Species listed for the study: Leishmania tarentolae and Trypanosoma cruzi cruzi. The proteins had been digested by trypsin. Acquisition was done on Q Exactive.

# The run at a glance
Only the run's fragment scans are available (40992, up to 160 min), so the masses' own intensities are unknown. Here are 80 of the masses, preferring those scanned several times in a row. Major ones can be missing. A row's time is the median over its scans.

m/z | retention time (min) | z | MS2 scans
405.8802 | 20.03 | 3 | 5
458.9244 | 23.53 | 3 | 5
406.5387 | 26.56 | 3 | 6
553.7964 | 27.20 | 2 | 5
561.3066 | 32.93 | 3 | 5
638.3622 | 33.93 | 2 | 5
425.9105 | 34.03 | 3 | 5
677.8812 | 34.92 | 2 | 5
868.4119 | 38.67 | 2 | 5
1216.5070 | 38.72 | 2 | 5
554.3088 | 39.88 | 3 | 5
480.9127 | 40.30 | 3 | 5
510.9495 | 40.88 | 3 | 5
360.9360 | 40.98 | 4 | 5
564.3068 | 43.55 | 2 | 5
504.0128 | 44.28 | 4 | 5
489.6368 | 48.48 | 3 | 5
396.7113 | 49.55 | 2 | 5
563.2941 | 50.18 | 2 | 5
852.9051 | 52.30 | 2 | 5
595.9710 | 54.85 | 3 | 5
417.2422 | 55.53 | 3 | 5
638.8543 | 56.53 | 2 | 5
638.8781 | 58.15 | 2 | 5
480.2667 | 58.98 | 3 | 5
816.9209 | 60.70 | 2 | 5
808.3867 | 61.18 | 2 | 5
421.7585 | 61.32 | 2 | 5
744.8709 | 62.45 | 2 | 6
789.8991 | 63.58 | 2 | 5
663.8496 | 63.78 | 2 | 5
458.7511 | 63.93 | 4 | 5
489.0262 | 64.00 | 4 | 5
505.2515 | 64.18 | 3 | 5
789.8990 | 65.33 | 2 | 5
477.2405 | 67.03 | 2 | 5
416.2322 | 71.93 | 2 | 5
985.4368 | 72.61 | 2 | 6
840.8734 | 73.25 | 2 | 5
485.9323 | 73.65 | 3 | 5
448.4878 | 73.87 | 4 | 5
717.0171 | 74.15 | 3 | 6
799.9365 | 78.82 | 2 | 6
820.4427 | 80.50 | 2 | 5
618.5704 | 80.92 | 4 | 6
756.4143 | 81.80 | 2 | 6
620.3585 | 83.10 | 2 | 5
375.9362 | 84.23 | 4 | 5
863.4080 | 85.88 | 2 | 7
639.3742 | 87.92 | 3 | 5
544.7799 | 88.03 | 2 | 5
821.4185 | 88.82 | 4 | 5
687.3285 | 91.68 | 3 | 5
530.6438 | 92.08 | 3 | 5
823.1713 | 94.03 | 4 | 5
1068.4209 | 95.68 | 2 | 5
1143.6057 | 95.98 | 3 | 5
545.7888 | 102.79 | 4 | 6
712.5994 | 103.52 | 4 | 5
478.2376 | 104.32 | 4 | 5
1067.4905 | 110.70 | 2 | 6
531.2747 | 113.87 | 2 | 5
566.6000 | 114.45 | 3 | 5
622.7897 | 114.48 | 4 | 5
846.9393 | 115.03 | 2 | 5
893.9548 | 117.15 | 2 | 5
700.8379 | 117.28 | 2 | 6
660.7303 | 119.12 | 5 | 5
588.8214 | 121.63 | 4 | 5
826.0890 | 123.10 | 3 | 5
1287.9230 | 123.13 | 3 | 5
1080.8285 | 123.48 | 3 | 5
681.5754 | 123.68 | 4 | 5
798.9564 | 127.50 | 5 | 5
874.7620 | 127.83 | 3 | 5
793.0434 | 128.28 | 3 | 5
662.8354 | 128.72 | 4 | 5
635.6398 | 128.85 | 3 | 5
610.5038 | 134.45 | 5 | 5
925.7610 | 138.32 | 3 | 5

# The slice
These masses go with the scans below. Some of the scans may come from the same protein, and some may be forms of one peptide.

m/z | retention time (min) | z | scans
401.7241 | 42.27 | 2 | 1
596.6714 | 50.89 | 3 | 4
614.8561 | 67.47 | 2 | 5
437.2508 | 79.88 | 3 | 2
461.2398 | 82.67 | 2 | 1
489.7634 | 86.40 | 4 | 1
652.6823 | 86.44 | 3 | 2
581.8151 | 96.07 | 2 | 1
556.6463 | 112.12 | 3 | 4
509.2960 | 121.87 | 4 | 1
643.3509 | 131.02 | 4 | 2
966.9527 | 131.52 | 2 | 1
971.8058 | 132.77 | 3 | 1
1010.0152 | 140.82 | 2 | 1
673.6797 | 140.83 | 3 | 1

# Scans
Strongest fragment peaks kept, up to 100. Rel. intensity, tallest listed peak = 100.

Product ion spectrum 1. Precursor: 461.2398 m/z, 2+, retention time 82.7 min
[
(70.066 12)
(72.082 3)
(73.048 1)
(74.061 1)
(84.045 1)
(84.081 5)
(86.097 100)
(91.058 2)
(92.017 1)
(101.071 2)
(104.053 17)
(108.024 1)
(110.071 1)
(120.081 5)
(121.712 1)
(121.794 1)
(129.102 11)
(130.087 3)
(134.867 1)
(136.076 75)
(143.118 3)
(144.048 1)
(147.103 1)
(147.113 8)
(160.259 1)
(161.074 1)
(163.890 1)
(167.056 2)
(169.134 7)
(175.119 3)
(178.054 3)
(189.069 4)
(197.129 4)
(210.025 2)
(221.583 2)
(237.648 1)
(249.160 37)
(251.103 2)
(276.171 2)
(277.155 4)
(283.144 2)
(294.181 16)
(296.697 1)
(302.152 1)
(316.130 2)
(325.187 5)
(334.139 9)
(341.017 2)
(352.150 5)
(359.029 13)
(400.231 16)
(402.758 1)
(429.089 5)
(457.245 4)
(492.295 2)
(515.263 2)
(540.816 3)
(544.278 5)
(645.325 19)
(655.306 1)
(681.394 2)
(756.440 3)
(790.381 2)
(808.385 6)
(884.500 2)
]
First choice: LYTSYFK, probability 0.99
Protein: Uncharacterized protein (LtaPh_3026500, A0A640KMQ3)
Fragment ions:
147.113  y1 +K
294.181  y2 +F
457.245  y3 +Y
544.278  y4 +S
645.325  y5 +T
808.385  y6 +Y
277.155  b2 +LY
129.102  y1-H2O
130.087  y1-NH3
276.171  y2-H2O
790.381  y6-H2O
249.160  a2
251.103  int SY
334.139  int YTS-H2O
352.150  int YTS
74.061  imm(T)
84.081  imm(K-NH3)
86.097  imm(L/I)
120.081  imm(F)
136.076  imm(Y)

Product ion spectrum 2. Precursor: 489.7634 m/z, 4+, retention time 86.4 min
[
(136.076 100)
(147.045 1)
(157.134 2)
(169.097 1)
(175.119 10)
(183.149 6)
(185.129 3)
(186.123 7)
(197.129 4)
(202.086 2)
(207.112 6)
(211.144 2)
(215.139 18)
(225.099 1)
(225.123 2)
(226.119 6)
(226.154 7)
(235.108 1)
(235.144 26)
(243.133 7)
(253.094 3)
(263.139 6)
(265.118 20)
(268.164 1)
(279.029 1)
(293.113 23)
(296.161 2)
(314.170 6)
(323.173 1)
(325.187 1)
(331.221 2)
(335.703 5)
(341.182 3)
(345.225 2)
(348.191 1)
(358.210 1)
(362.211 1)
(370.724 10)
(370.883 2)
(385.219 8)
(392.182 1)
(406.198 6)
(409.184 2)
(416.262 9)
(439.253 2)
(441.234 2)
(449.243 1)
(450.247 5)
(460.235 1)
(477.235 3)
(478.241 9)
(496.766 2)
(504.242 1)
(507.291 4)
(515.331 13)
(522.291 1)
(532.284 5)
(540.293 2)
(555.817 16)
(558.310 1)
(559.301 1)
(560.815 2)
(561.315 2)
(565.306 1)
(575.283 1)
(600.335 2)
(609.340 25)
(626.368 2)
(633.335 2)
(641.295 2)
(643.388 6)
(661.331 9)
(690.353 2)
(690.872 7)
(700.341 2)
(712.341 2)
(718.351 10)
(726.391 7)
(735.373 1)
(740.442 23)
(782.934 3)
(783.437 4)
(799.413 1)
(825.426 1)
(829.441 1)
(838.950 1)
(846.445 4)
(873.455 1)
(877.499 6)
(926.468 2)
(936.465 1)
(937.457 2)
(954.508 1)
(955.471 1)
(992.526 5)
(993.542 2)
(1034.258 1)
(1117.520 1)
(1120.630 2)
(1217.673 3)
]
First choice: VYELAYPKDHPQVAGIR, probability 0.99
Protein: Uncharacterized protein (LtaPh_3026500, A0A640KMQ3)
Fragment ions:
175.119  y1 +R
345.225  y3 +GI
416.262  y4 +A
515.331  y5 +V
643.388  y6 +Q
740.442  y7 +P
370.724  y7 2+
877.499  y8 +H
439.253  y8 2+
992.526  y9 +D
496.766  y9 2+
1120.630  y10 +K
560.815  y10 2+
1217.673  y11 +P
609.340  y11 2+
690.872  y12 2+ +Y
726.391  y13 2+ +A
782.934  y14 2+ +L
522.291  y14 3+
565.306  y15 3+ +E
263.139  b2 +VY
392.182  b3 +E
362.211  y7-NH3 2+
600.335  y11-H2O 2+
235.144  a2
157.134  int LA-CO
185.129  int LA
207.112  int AY-CO
215.139  int EL-CO
225.099  int DH-CO
225.123  int EL-H2O
226.119  int PQ
226.154  int PK
235.108  int AY
243.133  int EL
253.094  int DH
265.118  int YE-CO
293.113  int YE
296.161  int ELA-H2O
314.170  int ELA
325.187  int PQV
341.182  int PKD
348.191  int LAY
406.198  int YEL
477.235  int YELA
478.241  int PKDH
504.242  int YPKD
136.076  imm(Y)
561.315  y10 2+ isotope
783.437  y14 2+ isotope
Looks chimeric with: RLDFEGKPLTELPERR (4+), giving y2 331.221, b3 385.219, b4 532.284, b5 661.331, b6 718.351, b7 846.445

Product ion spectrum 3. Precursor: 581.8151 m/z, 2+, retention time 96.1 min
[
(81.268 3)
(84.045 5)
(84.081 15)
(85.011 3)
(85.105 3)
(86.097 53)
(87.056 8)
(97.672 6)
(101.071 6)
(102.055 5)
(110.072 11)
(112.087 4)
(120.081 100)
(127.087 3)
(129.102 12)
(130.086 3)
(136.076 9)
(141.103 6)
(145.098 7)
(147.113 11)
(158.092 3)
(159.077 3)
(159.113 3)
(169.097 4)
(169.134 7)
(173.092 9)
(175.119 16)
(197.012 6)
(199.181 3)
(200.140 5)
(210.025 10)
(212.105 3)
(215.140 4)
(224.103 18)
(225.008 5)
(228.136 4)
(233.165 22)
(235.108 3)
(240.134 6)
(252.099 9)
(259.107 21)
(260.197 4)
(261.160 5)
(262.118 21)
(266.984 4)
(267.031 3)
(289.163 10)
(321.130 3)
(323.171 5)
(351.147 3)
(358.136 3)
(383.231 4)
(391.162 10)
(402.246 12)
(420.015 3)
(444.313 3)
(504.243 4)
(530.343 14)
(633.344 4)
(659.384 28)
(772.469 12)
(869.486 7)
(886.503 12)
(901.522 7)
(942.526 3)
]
First choice: [Acetyl]-SFNLEKLNR, probability 0.99
Protein: Uncharacterized protein (LtaPh_3652000, A0A640L1E4)
Fragment ions:
175.119  y1 +R
289.163  y2 +N
402.246  y3 +L
530.343  y4 +K
659.384  y5 +E
772.469  y6 +L
886.503  y7 +N
391.162  b3 +[Acetyl]-SFN
504.243  b4 +L
158.092  y1-NH3
869.486  y7-NH3
259.107  b2-H2O
102.055  a1
200.140  int NL-CO
228.136  int NL
262.118  int FN
84.045  imm(E-H2O)
84.081  imm(K-NH3)
86.097  imm(L/I)
87.056  imm(N)
112.087  imm(R-NH3)
120.081  imm(F)

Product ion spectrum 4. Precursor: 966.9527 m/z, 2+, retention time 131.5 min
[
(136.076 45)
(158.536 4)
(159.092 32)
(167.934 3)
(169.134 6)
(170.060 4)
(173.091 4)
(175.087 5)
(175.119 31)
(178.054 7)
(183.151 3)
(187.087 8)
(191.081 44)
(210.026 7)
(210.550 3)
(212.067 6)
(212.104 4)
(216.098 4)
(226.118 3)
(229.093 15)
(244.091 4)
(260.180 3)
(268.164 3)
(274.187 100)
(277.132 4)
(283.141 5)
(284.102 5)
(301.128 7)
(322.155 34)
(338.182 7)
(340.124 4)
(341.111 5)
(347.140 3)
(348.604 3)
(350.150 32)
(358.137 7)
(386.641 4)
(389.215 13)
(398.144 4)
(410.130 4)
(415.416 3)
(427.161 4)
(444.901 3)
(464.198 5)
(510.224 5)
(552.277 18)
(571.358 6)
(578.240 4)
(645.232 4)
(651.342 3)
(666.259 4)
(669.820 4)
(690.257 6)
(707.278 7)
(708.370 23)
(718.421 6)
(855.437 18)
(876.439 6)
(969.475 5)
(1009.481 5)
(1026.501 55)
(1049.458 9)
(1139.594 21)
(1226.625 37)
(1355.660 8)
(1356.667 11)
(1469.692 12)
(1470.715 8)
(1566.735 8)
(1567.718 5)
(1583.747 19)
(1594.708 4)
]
First choice: YWNNESLGNFGVYDVR, probability 0.90
Protein: Uncharacterized protein (LtaPh_3652000, A0A640L1E4)
Fragment ions:
175.119  y1 +R
274.187  y2 +V
389.215  y3 +D
552.277  y4 +Y
651.342  y5 +V
708.370  y6 +G
855.437  y7 +F
969.475  y8 +N
1026.501  y9 +G
1139.594  y10 +L
1226.625  y11 +S
1355.660  y12 +E
1469.692  y13 +N
1583.747  y14 +N
350.150  b2 +YW
464.198  b3 +N
578.240  b4 +N
707.278  b5 +E
1009.481  y9-NH3
669.820  y12-NH3 2+
1566.735  y14-NH3
690.257  b5-NH3
322.155  a2
216.098  int NE-CO
229.093  int NN
244.091  int NE
301.128  int WN
340.124  int NNE-H2O
358.137  int NNE
136.076  imm(Y)
159.092  imm(W)
1356.667  y12 isotope

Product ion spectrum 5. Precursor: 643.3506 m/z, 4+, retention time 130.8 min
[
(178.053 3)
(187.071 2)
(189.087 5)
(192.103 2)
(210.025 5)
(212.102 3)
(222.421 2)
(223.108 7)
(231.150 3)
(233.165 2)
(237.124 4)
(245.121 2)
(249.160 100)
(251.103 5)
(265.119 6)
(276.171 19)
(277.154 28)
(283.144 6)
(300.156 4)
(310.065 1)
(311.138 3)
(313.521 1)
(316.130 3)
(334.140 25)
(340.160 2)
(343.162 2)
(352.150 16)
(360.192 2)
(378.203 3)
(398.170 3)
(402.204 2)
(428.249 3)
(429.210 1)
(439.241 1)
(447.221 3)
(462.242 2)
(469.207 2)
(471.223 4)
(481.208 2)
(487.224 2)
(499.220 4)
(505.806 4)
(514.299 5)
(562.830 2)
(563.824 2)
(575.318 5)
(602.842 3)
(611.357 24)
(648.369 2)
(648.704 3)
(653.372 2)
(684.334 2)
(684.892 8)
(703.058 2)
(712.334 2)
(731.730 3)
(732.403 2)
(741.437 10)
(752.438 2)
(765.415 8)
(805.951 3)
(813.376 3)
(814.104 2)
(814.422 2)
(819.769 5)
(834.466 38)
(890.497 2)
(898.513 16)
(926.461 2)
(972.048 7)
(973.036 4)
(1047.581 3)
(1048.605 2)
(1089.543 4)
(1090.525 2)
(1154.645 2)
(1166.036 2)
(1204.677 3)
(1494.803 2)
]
First choice: LYTSYFKGELFPNQLVRPLER, probability 0.99
Protein: Uncharacterized protein (LtaPh_3026500, A0A640KMQ3)
Fragment ions:
514.299  y4
505.806  y8 2+
562.830  y9 2+ +N
611.357  y10 2+ +P
684.892  y11 2+ +F
741.437  y12 2+ +L
805.951  y13 2+ +E
834.466  y14 2+ +G
898.513  y15 2+ +K
972.048  y16 2+ +F
648.369  y16 3+
731.730  y18 3+ +SY
765.415  y19 3+ +T
819.769  y20 3+ +Y
277.154  b2 +LY
378.203  b3 +T
653.372  y5-NH3
752.438  y6-NH3
1204.677  y10-NH3
602.842  y10-NH3 2+
360.192  b3-H2O
447.221  b4-H2O
249.160  a2
187.071  int GE
189.087  int TS
212.102  int PN
223.108  int SY-CO
237.124  int YT-CO
251.103  int SY
265.119  int YT
276.171  int FK
283.144  int YF-CO
300.156  int GEL
311.138  int YF
334.140  int YTS-H2O
340.160  int PNQ
352.150  int YTS
398.170  int SYF
428.249  int KGEL
499.220  int TSYF
648.704  y16 3+ isotope

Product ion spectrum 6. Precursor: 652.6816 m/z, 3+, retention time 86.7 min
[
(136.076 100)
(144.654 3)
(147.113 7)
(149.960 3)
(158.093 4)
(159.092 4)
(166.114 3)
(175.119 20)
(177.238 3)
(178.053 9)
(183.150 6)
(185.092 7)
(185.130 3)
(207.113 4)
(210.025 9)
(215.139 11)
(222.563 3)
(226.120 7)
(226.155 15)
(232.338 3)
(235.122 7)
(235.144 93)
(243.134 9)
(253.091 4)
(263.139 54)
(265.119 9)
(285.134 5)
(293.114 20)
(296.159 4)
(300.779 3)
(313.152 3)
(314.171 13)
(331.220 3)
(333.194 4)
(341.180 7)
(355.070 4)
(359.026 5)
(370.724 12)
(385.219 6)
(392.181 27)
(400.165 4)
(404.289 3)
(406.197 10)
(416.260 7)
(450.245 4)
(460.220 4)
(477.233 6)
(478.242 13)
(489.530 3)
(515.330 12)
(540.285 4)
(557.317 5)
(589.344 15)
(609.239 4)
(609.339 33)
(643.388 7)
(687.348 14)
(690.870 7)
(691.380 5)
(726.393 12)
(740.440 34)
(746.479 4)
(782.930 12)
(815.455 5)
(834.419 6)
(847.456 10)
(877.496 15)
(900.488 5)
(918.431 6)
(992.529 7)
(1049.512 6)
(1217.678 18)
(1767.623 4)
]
Same neutral mass as scan 2, at another charge and at about the same time. Shared peaks include that scan's y7 2+, y8, y9, y11, y11 2+, y12 2+, y13 2+ and y14 2+.
First choice: VYELAYPKDHPQVAGIR, probability 0.99
Protein: Uncharacterized protein (LtaPh_3026500, A0A640KMQ3)
Fragment ions:
175.119  y1 +R
416.260  y4 +AGI
515.330  y5 +V
643.388  y6 +Q
740.440  y7 +P
370.724  y7 2+
877.496  y8 +H
992.529  y9 +D
1217.678  y11 +PK
609.339  y11 2+
690.870  y12 2+ +Y
726.393  y13 2+ +A
782.930  y14 2+ +L
847.456  y15 2+ +E
263.139  b2 +VY
392.181  b3 +E
158.093  y1-NH3
235.144  a2
185.130  int LA
215.139  int EL-CO
226.120  int PQ
226.155  int PK
243.134  int EL
253.091  int DH
265.119  int YE-CO
293.114  int YE
296.159  int ELA-H2O
314.171  int ELA
341.180  int PKD
406.197  int YEL
477.233  int YELA
478.242  int PKDH
136.076  imm(Y)

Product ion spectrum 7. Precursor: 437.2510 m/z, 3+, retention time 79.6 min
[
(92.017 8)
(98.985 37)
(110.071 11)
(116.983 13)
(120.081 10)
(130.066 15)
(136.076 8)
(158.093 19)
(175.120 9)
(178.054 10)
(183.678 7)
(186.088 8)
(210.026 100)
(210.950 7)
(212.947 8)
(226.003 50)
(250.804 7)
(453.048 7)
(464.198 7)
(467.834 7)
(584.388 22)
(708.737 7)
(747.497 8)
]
First choice: NAPGTWVPALKR, probability 0.90
Protein: Uncharacterized protein (LtaPh_3652000, A0A640L1E4)
Fragment ions:
175.120  y1 +R
584.388  y5
186.088  b2 +NA
158.093  a2

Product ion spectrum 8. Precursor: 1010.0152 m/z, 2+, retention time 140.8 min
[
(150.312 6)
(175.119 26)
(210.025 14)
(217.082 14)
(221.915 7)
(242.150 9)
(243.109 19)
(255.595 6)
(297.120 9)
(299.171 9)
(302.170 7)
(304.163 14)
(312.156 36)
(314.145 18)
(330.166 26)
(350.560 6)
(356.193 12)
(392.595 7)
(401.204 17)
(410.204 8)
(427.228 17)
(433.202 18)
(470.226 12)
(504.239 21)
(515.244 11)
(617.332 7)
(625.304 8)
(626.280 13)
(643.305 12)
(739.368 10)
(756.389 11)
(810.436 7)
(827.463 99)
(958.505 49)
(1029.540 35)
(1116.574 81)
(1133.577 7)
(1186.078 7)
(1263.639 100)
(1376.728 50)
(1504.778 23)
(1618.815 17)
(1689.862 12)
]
First choice: DTIANQLFSAMPLLAEER, probability 0.99
Protein: Uncharacterized protein (LtaPh_3652000, A0A640L1E4)
Fragment ions:
175.119  y1 +R
304.163  y2 +E
433.202  y3 +E
504.239  y4 +A
617.332  y5 +L
827.463  y7 +PL
958.505  y8 +M
1029.540  y9 +A
1116.574  y10 +S
1263.639  y11 +F
1376.728  y12 +L
1504.778  y13 +Q
1618.815  y14 +N
1689.862  y15 +A
217.082  b2 +DT
330.166  b3 +I
401.204  b4 +A
515.244  b5 +N
643.305  b6 +Q
756.389  b7 +L
810.436  y7-NH3
312.156  b3-H2O
626.280  b6-NH3
739.368  b7-NH3
302.170  a3
242.150  int QL
243.109  int NQ
299.171  int IAN
314.145  int ANQ
356.193  int NQL
427.228  int IANQ

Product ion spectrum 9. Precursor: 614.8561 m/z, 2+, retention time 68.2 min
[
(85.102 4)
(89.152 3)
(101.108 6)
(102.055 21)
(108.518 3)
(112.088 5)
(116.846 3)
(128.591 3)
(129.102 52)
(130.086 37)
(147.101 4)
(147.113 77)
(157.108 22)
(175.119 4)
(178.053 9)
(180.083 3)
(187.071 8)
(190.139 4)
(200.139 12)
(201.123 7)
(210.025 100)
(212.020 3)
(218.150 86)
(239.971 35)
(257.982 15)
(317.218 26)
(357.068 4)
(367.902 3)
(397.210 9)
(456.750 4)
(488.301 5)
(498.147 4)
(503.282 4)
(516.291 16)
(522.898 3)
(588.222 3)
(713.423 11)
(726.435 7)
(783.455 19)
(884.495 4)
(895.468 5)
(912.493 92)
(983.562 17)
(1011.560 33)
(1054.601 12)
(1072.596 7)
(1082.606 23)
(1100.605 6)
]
First choice: RPYVPLGEVAK, probability 0.99
Protein: Uncharacterized protein (LtaPh_3026500, A0A640KMQ3)
Fragment ions:
147.113  y1 +K
218.150  y2 +A
317.218  y3 +V
503.282  y5 +GE
713.423  y7 +PL
1072.596  y10 +PYV
516.291  b4
726.435  b6 +PL
783.455  b7 +G
912.493  b8 +E
456.750  b8 2+
1011.560  b9 +V
1082.606  b10 +A
129.102  y1-H2O
130.086  y1-NH3
200.139  y2-H2O
201.123  y2-NH3
1054.601  y10-H2O
895.468  b8-NH3
488.301  a4
884.495  a8
983.562  a9
187.071  int GE
397.210  int PLGE
101.108  imm(K)
102.055  imm(E)
112.088  imm(R-NH3)

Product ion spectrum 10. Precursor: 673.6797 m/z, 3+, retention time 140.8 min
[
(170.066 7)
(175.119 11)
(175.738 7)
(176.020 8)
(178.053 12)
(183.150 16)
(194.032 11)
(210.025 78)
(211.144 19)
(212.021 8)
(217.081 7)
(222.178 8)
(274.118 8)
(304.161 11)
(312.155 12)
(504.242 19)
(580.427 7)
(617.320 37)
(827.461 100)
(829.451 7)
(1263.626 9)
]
Same neutral mass as scan 8, at another charge and at about the same time. Shared peaks include that scan's b2, y1, y2, y4, y5 and y7.
First choice: DTIANQLFSAMPLLAEER, probability 0.90
Protein: Uncharacterized protein (LtaPh_3652000, A0A640L1E4)
Fragment ions:
175.119  y1 +R
304.161  y2 +E
504.242  y4 +AE
617.320  y5 +L
827.461  y7 +PL
217.081  b2 +DT
312.155  b3-H2O
183.150  int PL-CO
211.144  int PL

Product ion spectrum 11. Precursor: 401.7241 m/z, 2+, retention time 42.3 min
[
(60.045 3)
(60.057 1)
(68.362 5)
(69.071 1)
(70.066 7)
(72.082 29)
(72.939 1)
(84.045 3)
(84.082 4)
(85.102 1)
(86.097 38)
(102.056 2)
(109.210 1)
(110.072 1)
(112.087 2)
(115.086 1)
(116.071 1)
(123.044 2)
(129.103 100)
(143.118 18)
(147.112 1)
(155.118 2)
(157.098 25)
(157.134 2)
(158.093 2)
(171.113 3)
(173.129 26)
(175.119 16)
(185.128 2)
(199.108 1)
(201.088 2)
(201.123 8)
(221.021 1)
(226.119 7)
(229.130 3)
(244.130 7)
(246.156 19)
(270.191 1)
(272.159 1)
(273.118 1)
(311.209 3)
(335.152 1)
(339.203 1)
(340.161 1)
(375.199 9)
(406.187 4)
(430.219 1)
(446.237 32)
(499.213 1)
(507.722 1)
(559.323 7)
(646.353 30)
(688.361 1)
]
First choice: GVSLAEAR, probability 0.99
Protein: Uncharacterized protein (LtaPh_3026500, A0A640KMQ3)
Fragment ions:
175.119  y1 +R
246.156  y2 +A
375.199  y3 +E
446.237  y4 +A
559.323  y5 +L
646.353  y6 +S
157.098  b2 +GV
244.130  b3 +S
158.093  y1-NH3
229.130  y2-NH3
226.119  b3-H2O
339.203  b4-H2O
129.103  a2
157.134  int LA-CO
173.129  int SL-CO
185.128  int LA
201.088  int AE
201.123  int SL
272.159  int SLA
60.045  imm(S)
72.082  imm(V)
84.045  imm(E-H2O)
86.097  imm(L/I)
102.056  imm(E)
112.087  imm(R-NH3)

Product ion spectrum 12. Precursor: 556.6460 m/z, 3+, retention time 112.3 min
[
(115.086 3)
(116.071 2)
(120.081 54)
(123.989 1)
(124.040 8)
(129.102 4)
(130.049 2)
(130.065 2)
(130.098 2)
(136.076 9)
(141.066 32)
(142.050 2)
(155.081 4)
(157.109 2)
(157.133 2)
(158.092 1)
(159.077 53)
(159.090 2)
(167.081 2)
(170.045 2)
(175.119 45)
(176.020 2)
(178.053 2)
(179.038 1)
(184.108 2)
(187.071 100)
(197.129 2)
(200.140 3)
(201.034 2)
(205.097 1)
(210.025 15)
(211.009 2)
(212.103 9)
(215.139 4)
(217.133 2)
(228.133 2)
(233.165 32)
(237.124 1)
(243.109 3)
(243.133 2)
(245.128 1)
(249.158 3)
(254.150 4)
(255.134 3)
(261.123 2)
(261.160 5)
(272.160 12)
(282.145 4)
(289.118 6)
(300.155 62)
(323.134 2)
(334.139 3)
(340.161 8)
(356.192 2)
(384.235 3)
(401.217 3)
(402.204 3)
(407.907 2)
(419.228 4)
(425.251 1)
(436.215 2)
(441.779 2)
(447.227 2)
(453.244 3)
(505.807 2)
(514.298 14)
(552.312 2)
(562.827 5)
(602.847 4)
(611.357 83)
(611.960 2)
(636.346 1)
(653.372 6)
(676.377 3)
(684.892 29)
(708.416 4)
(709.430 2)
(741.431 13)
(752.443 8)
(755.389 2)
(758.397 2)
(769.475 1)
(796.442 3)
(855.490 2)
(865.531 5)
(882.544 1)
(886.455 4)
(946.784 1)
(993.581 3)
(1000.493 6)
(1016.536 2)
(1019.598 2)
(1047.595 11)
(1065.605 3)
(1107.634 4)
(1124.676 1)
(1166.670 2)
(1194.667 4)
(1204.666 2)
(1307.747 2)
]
Compared with scan 5, the neutral mass is about 902.46 Da lighter. Recurring here: scan 5's y4, y8 2+, y9 2+, y10 2+, y11 2+ and y12 2+.
First choice: GELFPNQLVRPLER, probability 0.99
Protein: Uncharacterized protein (LtaPh_3026500, A0A640KMQ3)
Fragment ions:
175.119  y1 +R
514.298  y4 +PLE
769.475  y6 +VR
882.544  y7 +L
441.779  y7 2+
505.807  y8 2+ +Q
562.827  y9 2+ +N
611.357  y10 2+ +P
684.892  y11 2+ +F
741.431  y12 2+ +L
187.071  b2 +GE
300.155  b3 +L
447.227  b4 +F
157.109  y1-H2O
158.092  y1-NH3
653.372  y5-NH3
752.443  y6-NH3
865.531  y7-NH3
993.581  y8-NH3
1107.634  y9-NH3
1204.666  y10-NH3
602.847  y10-NH3 2+
676.377  y11-NH3 2+
282.145  b3-H2O
159.077  a2
272.160  a3
419.228  a4
184.108  int PN-CO
212.103  int PN
215.139  int EL-CO
217.133  int FP-CO
233.165  int LF-CO
243.109  int NQ
243.133  int EL
245.128  int FP
261.160  int LF
340.161  int PNQ
356.192  int NQL
453.244  int PNQL
552.312  int PNQLV
708.416  int PNQLVR
120.081  imm(F)

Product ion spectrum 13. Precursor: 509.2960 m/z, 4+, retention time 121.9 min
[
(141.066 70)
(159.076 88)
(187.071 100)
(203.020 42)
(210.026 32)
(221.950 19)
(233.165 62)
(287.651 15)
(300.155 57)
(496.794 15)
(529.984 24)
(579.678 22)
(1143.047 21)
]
First choice: GELFPNQLVRPLERLPR, probability 0.60
Protein: Uncharacterized protein (LtaPh_3026500, A0A640KMQ3), if the peptide is right
Fragment ions:
529.984  y13 3+
187.071  b2 +GE
300.155  b3 +L
159.076  a2

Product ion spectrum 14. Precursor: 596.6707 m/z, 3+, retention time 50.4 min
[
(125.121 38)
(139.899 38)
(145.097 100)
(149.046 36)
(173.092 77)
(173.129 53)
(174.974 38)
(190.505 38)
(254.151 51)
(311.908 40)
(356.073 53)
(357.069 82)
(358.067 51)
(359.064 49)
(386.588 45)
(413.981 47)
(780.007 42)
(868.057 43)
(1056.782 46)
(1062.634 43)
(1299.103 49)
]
First choice: none found

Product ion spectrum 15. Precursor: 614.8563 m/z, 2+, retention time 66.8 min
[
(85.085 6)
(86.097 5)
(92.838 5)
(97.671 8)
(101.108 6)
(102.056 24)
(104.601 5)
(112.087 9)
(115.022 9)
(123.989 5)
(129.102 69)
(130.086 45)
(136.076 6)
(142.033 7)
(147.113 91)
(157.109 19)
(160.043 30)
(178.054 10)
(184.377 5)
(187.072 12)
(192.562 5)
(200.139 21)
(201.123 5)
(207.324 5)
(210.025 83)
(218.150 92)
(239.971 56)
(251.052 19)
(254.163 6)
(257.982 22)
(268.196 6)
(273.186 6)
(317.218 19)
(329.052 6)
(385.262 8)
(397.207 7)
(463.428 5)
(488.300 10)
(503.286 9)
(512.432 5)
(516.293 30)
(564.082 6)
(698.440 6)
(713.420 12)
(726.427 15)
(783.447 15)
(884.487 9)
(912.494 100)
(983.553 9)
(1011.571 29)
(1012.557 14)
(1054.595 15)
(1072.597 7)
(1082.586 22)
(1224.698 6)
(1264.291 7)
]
The same precursor as scan 9. The peaks in common include scan 9's b9, b10, y1, y2, y3, y5, y7 and y10.
First choice: RPYVPLGEVAK, probability 0.99
Protein: Uncharacterized protein (LtaPh_3026500, A0A640KMQ3)
Fragment ions:
147.113  y1 +K
218.150  y2 +A
317.218  y3 +V
503.286  y5 +GE
713.420  y7 +PL
1072.597  y10 +PYV
254.163  b2 +RP
516.293  b4 +YV
726.427  b6 +PL
783.447  b7 +G
912.494  b8 +E
1011.571  b9 +V
1082.586  b10 +A
129.102  y1-H2O
130.086  y1-NH3
200.139  y2-H2O
201.123  y2-NH3
1054.595  y10-H2O
488.300  a4
187.072  int GE
397.207  int PLGE
86.097  imm(L/I)
101.108  imm(K)
102.056  imm(E)
112.087  imm(R-NH3)
136.076  imm(Y)

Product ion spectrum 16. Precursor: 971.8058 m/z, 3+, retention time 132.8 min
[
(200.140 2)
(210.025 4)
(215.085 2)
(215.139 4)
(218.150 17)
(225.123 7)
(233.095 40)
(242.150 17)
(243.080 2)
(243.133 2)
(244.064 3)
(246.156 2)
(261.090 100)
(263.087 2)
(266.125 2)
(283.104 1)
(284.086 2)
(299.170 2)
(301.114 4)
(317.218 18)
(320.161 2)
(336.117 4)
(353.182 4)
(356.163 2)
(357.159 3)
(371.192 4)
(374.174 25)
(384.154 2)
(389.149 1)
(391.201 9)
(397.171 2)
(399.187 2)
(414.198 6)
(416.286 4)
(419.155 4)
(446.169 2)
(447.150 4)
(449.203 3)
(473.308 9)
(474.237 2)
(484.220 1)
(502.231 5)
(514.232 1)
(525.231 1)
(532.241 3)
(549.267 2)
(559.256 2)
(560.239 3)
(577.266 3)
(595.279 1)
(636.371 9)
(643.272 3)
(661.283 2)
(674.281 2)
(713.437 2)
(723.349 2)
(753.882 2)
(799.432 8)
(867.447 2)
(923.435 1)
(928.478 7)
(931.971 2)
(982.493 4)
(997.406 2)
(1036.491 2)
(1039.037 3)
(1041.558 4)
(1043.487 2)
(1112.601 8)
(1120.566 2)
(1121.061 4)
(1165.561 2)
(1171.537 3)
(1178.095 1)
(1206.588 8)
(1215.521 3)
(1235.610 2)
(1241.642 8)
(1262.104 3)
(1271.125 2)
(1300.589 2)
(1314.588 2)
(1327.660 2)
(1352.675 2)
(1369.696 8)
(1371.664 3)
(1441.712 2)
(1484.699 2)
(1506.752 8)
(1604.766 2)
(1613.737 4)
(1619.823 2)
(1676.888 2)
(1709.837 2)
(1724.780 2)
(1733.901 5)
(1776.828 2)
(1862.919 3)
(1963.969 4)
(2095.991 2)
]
First choice: MELQGDYLTEGGLHQEALEYYGVVAK, probability 0.99
Protein: Uncharacterized protein (LtaPh_3026500, A0A640KMQ3)
Fragment ions:
218.150  y2 +AK
317.218  y3 +V
416.286  y4 +V
473.308  y5 +G
636.371  y6 +Y
799.432  y7 +Y
928.478  y8 +E
1041.558  y9 +L
1112.601  y10 +A
1241.642  y11 +E
1369.696  y12 +Q
1506.752  y13 +H
753.882  y13 2+
1619.823  y14 +L
1676.888  y15 +G
1733.901  y16 +G
867.447  y16 2+
1862.919  y17 +E
931.971  y17 2+
1963.969  y18 +T
982.493  y18 2+
1039.037  y19 2+ +L
1120.566  y20 2+ +Y
1178.095  y21 2+ +D
1206.588  y22 2+ +G
261.090  b2 +ME
374.174  b3 +L
502.231  b4 +Q
559.256  b5 +G
674.281  b6 +D
200.140  y2-H2O
1352.675  y12-NH3
1262.104  y23-NH3 2+
243.080  b2-H2O
356.163  b3-H2O
484.220  b4-H2O
233.095  a2
474.237  a4
215.139  int LT
225.123  int EL-H2O
242.150  int LQ
243.133  int EL
266.125  int HQ
299.170  int LQG
301.114  int QGD
320.161  int YGV
336.117  int GDY
353.182  int ELQ-H2O
371.192  int ELQ
384.154  int YYG
414.198  int LQGD
449.203  int GDYL
1121.061  y20 2+ isotope

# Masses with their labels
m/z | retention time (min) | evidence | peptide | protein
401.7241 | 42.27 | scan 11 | GVSLAEAR | Uncharacterized protein (A0A640KMQ3)
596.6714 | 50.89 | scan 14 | not assigned | -
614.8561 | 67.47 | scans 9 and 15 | RPYVPLGEVAK | Uncharacterized protein (A0A640KMQ3)
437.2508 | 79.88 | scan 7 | NAPGTWVPALKR | Uncharacterized protein (A0A640L1E4)
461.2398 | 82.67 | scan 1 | LYTSYFK | Uncharacterized protein (A0A640KMQ3)
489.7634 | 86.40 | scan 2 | VYELAYPKDHPQVAGIR | Uncharacterized protein (A0A640KMQ3)
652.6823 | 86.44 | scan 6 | VYELAYPKDHPQVAGIR | Uncharacterized protein (A0A640KMQ3)
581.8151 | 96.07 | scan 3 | [Acetyl]-SFNLEKLNR | Uncharacterized protein (A0A640L1E4)
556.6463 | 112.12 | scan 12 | GELFPNQLVRPLER | Uncharacterized protein (A0A640KMQ3)
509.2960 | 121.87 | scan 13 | GELFPNQLVRPLERLPR (uncertain) | Uncharacterized protein (A0A640KMQ3), if the peptide is right
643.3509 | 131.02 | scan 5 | LYTSYFKGELFPNQLVRPLER | Uncharacterized protein (A0A640KMQ3)
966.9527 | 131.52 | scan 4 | YWNNESLGNFGVYDVR | Uncharacterized protein (A0A640L1E4)
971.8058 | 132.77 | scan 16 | MELQGDYLTEGGLHQEALEYYGVVAK | Uncharacterized protein (A0A640KMQ3)
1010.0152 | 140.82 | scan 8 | DTIANQLFSAMPLLAEER | Uncharacterized protein (A0A640L1E4)
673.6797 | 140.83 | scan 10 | DTIANQLFSAMPLLAEER | Uncharacterized protein (A0A640L1E4)

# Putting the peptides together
- Scans 1, 2, 5, 6, 9, 11, 12, 15 and 16: 7 peptides of Uncharacterized protein (LtaPh_3026500, A0A640KMQ3). These scans cover residues 122-142, 146-153 and 208-261 of its 515 residues. Scan 13 may belong here too.
- Scans 3, 4, 7, 8 and 10: 4 peptides of Uncharacterized protein (LtaPh_3652000, A0A640L1E4). These scans cover residues 2-10, 150-161, 233-248 and 298-315 of its 392 residues.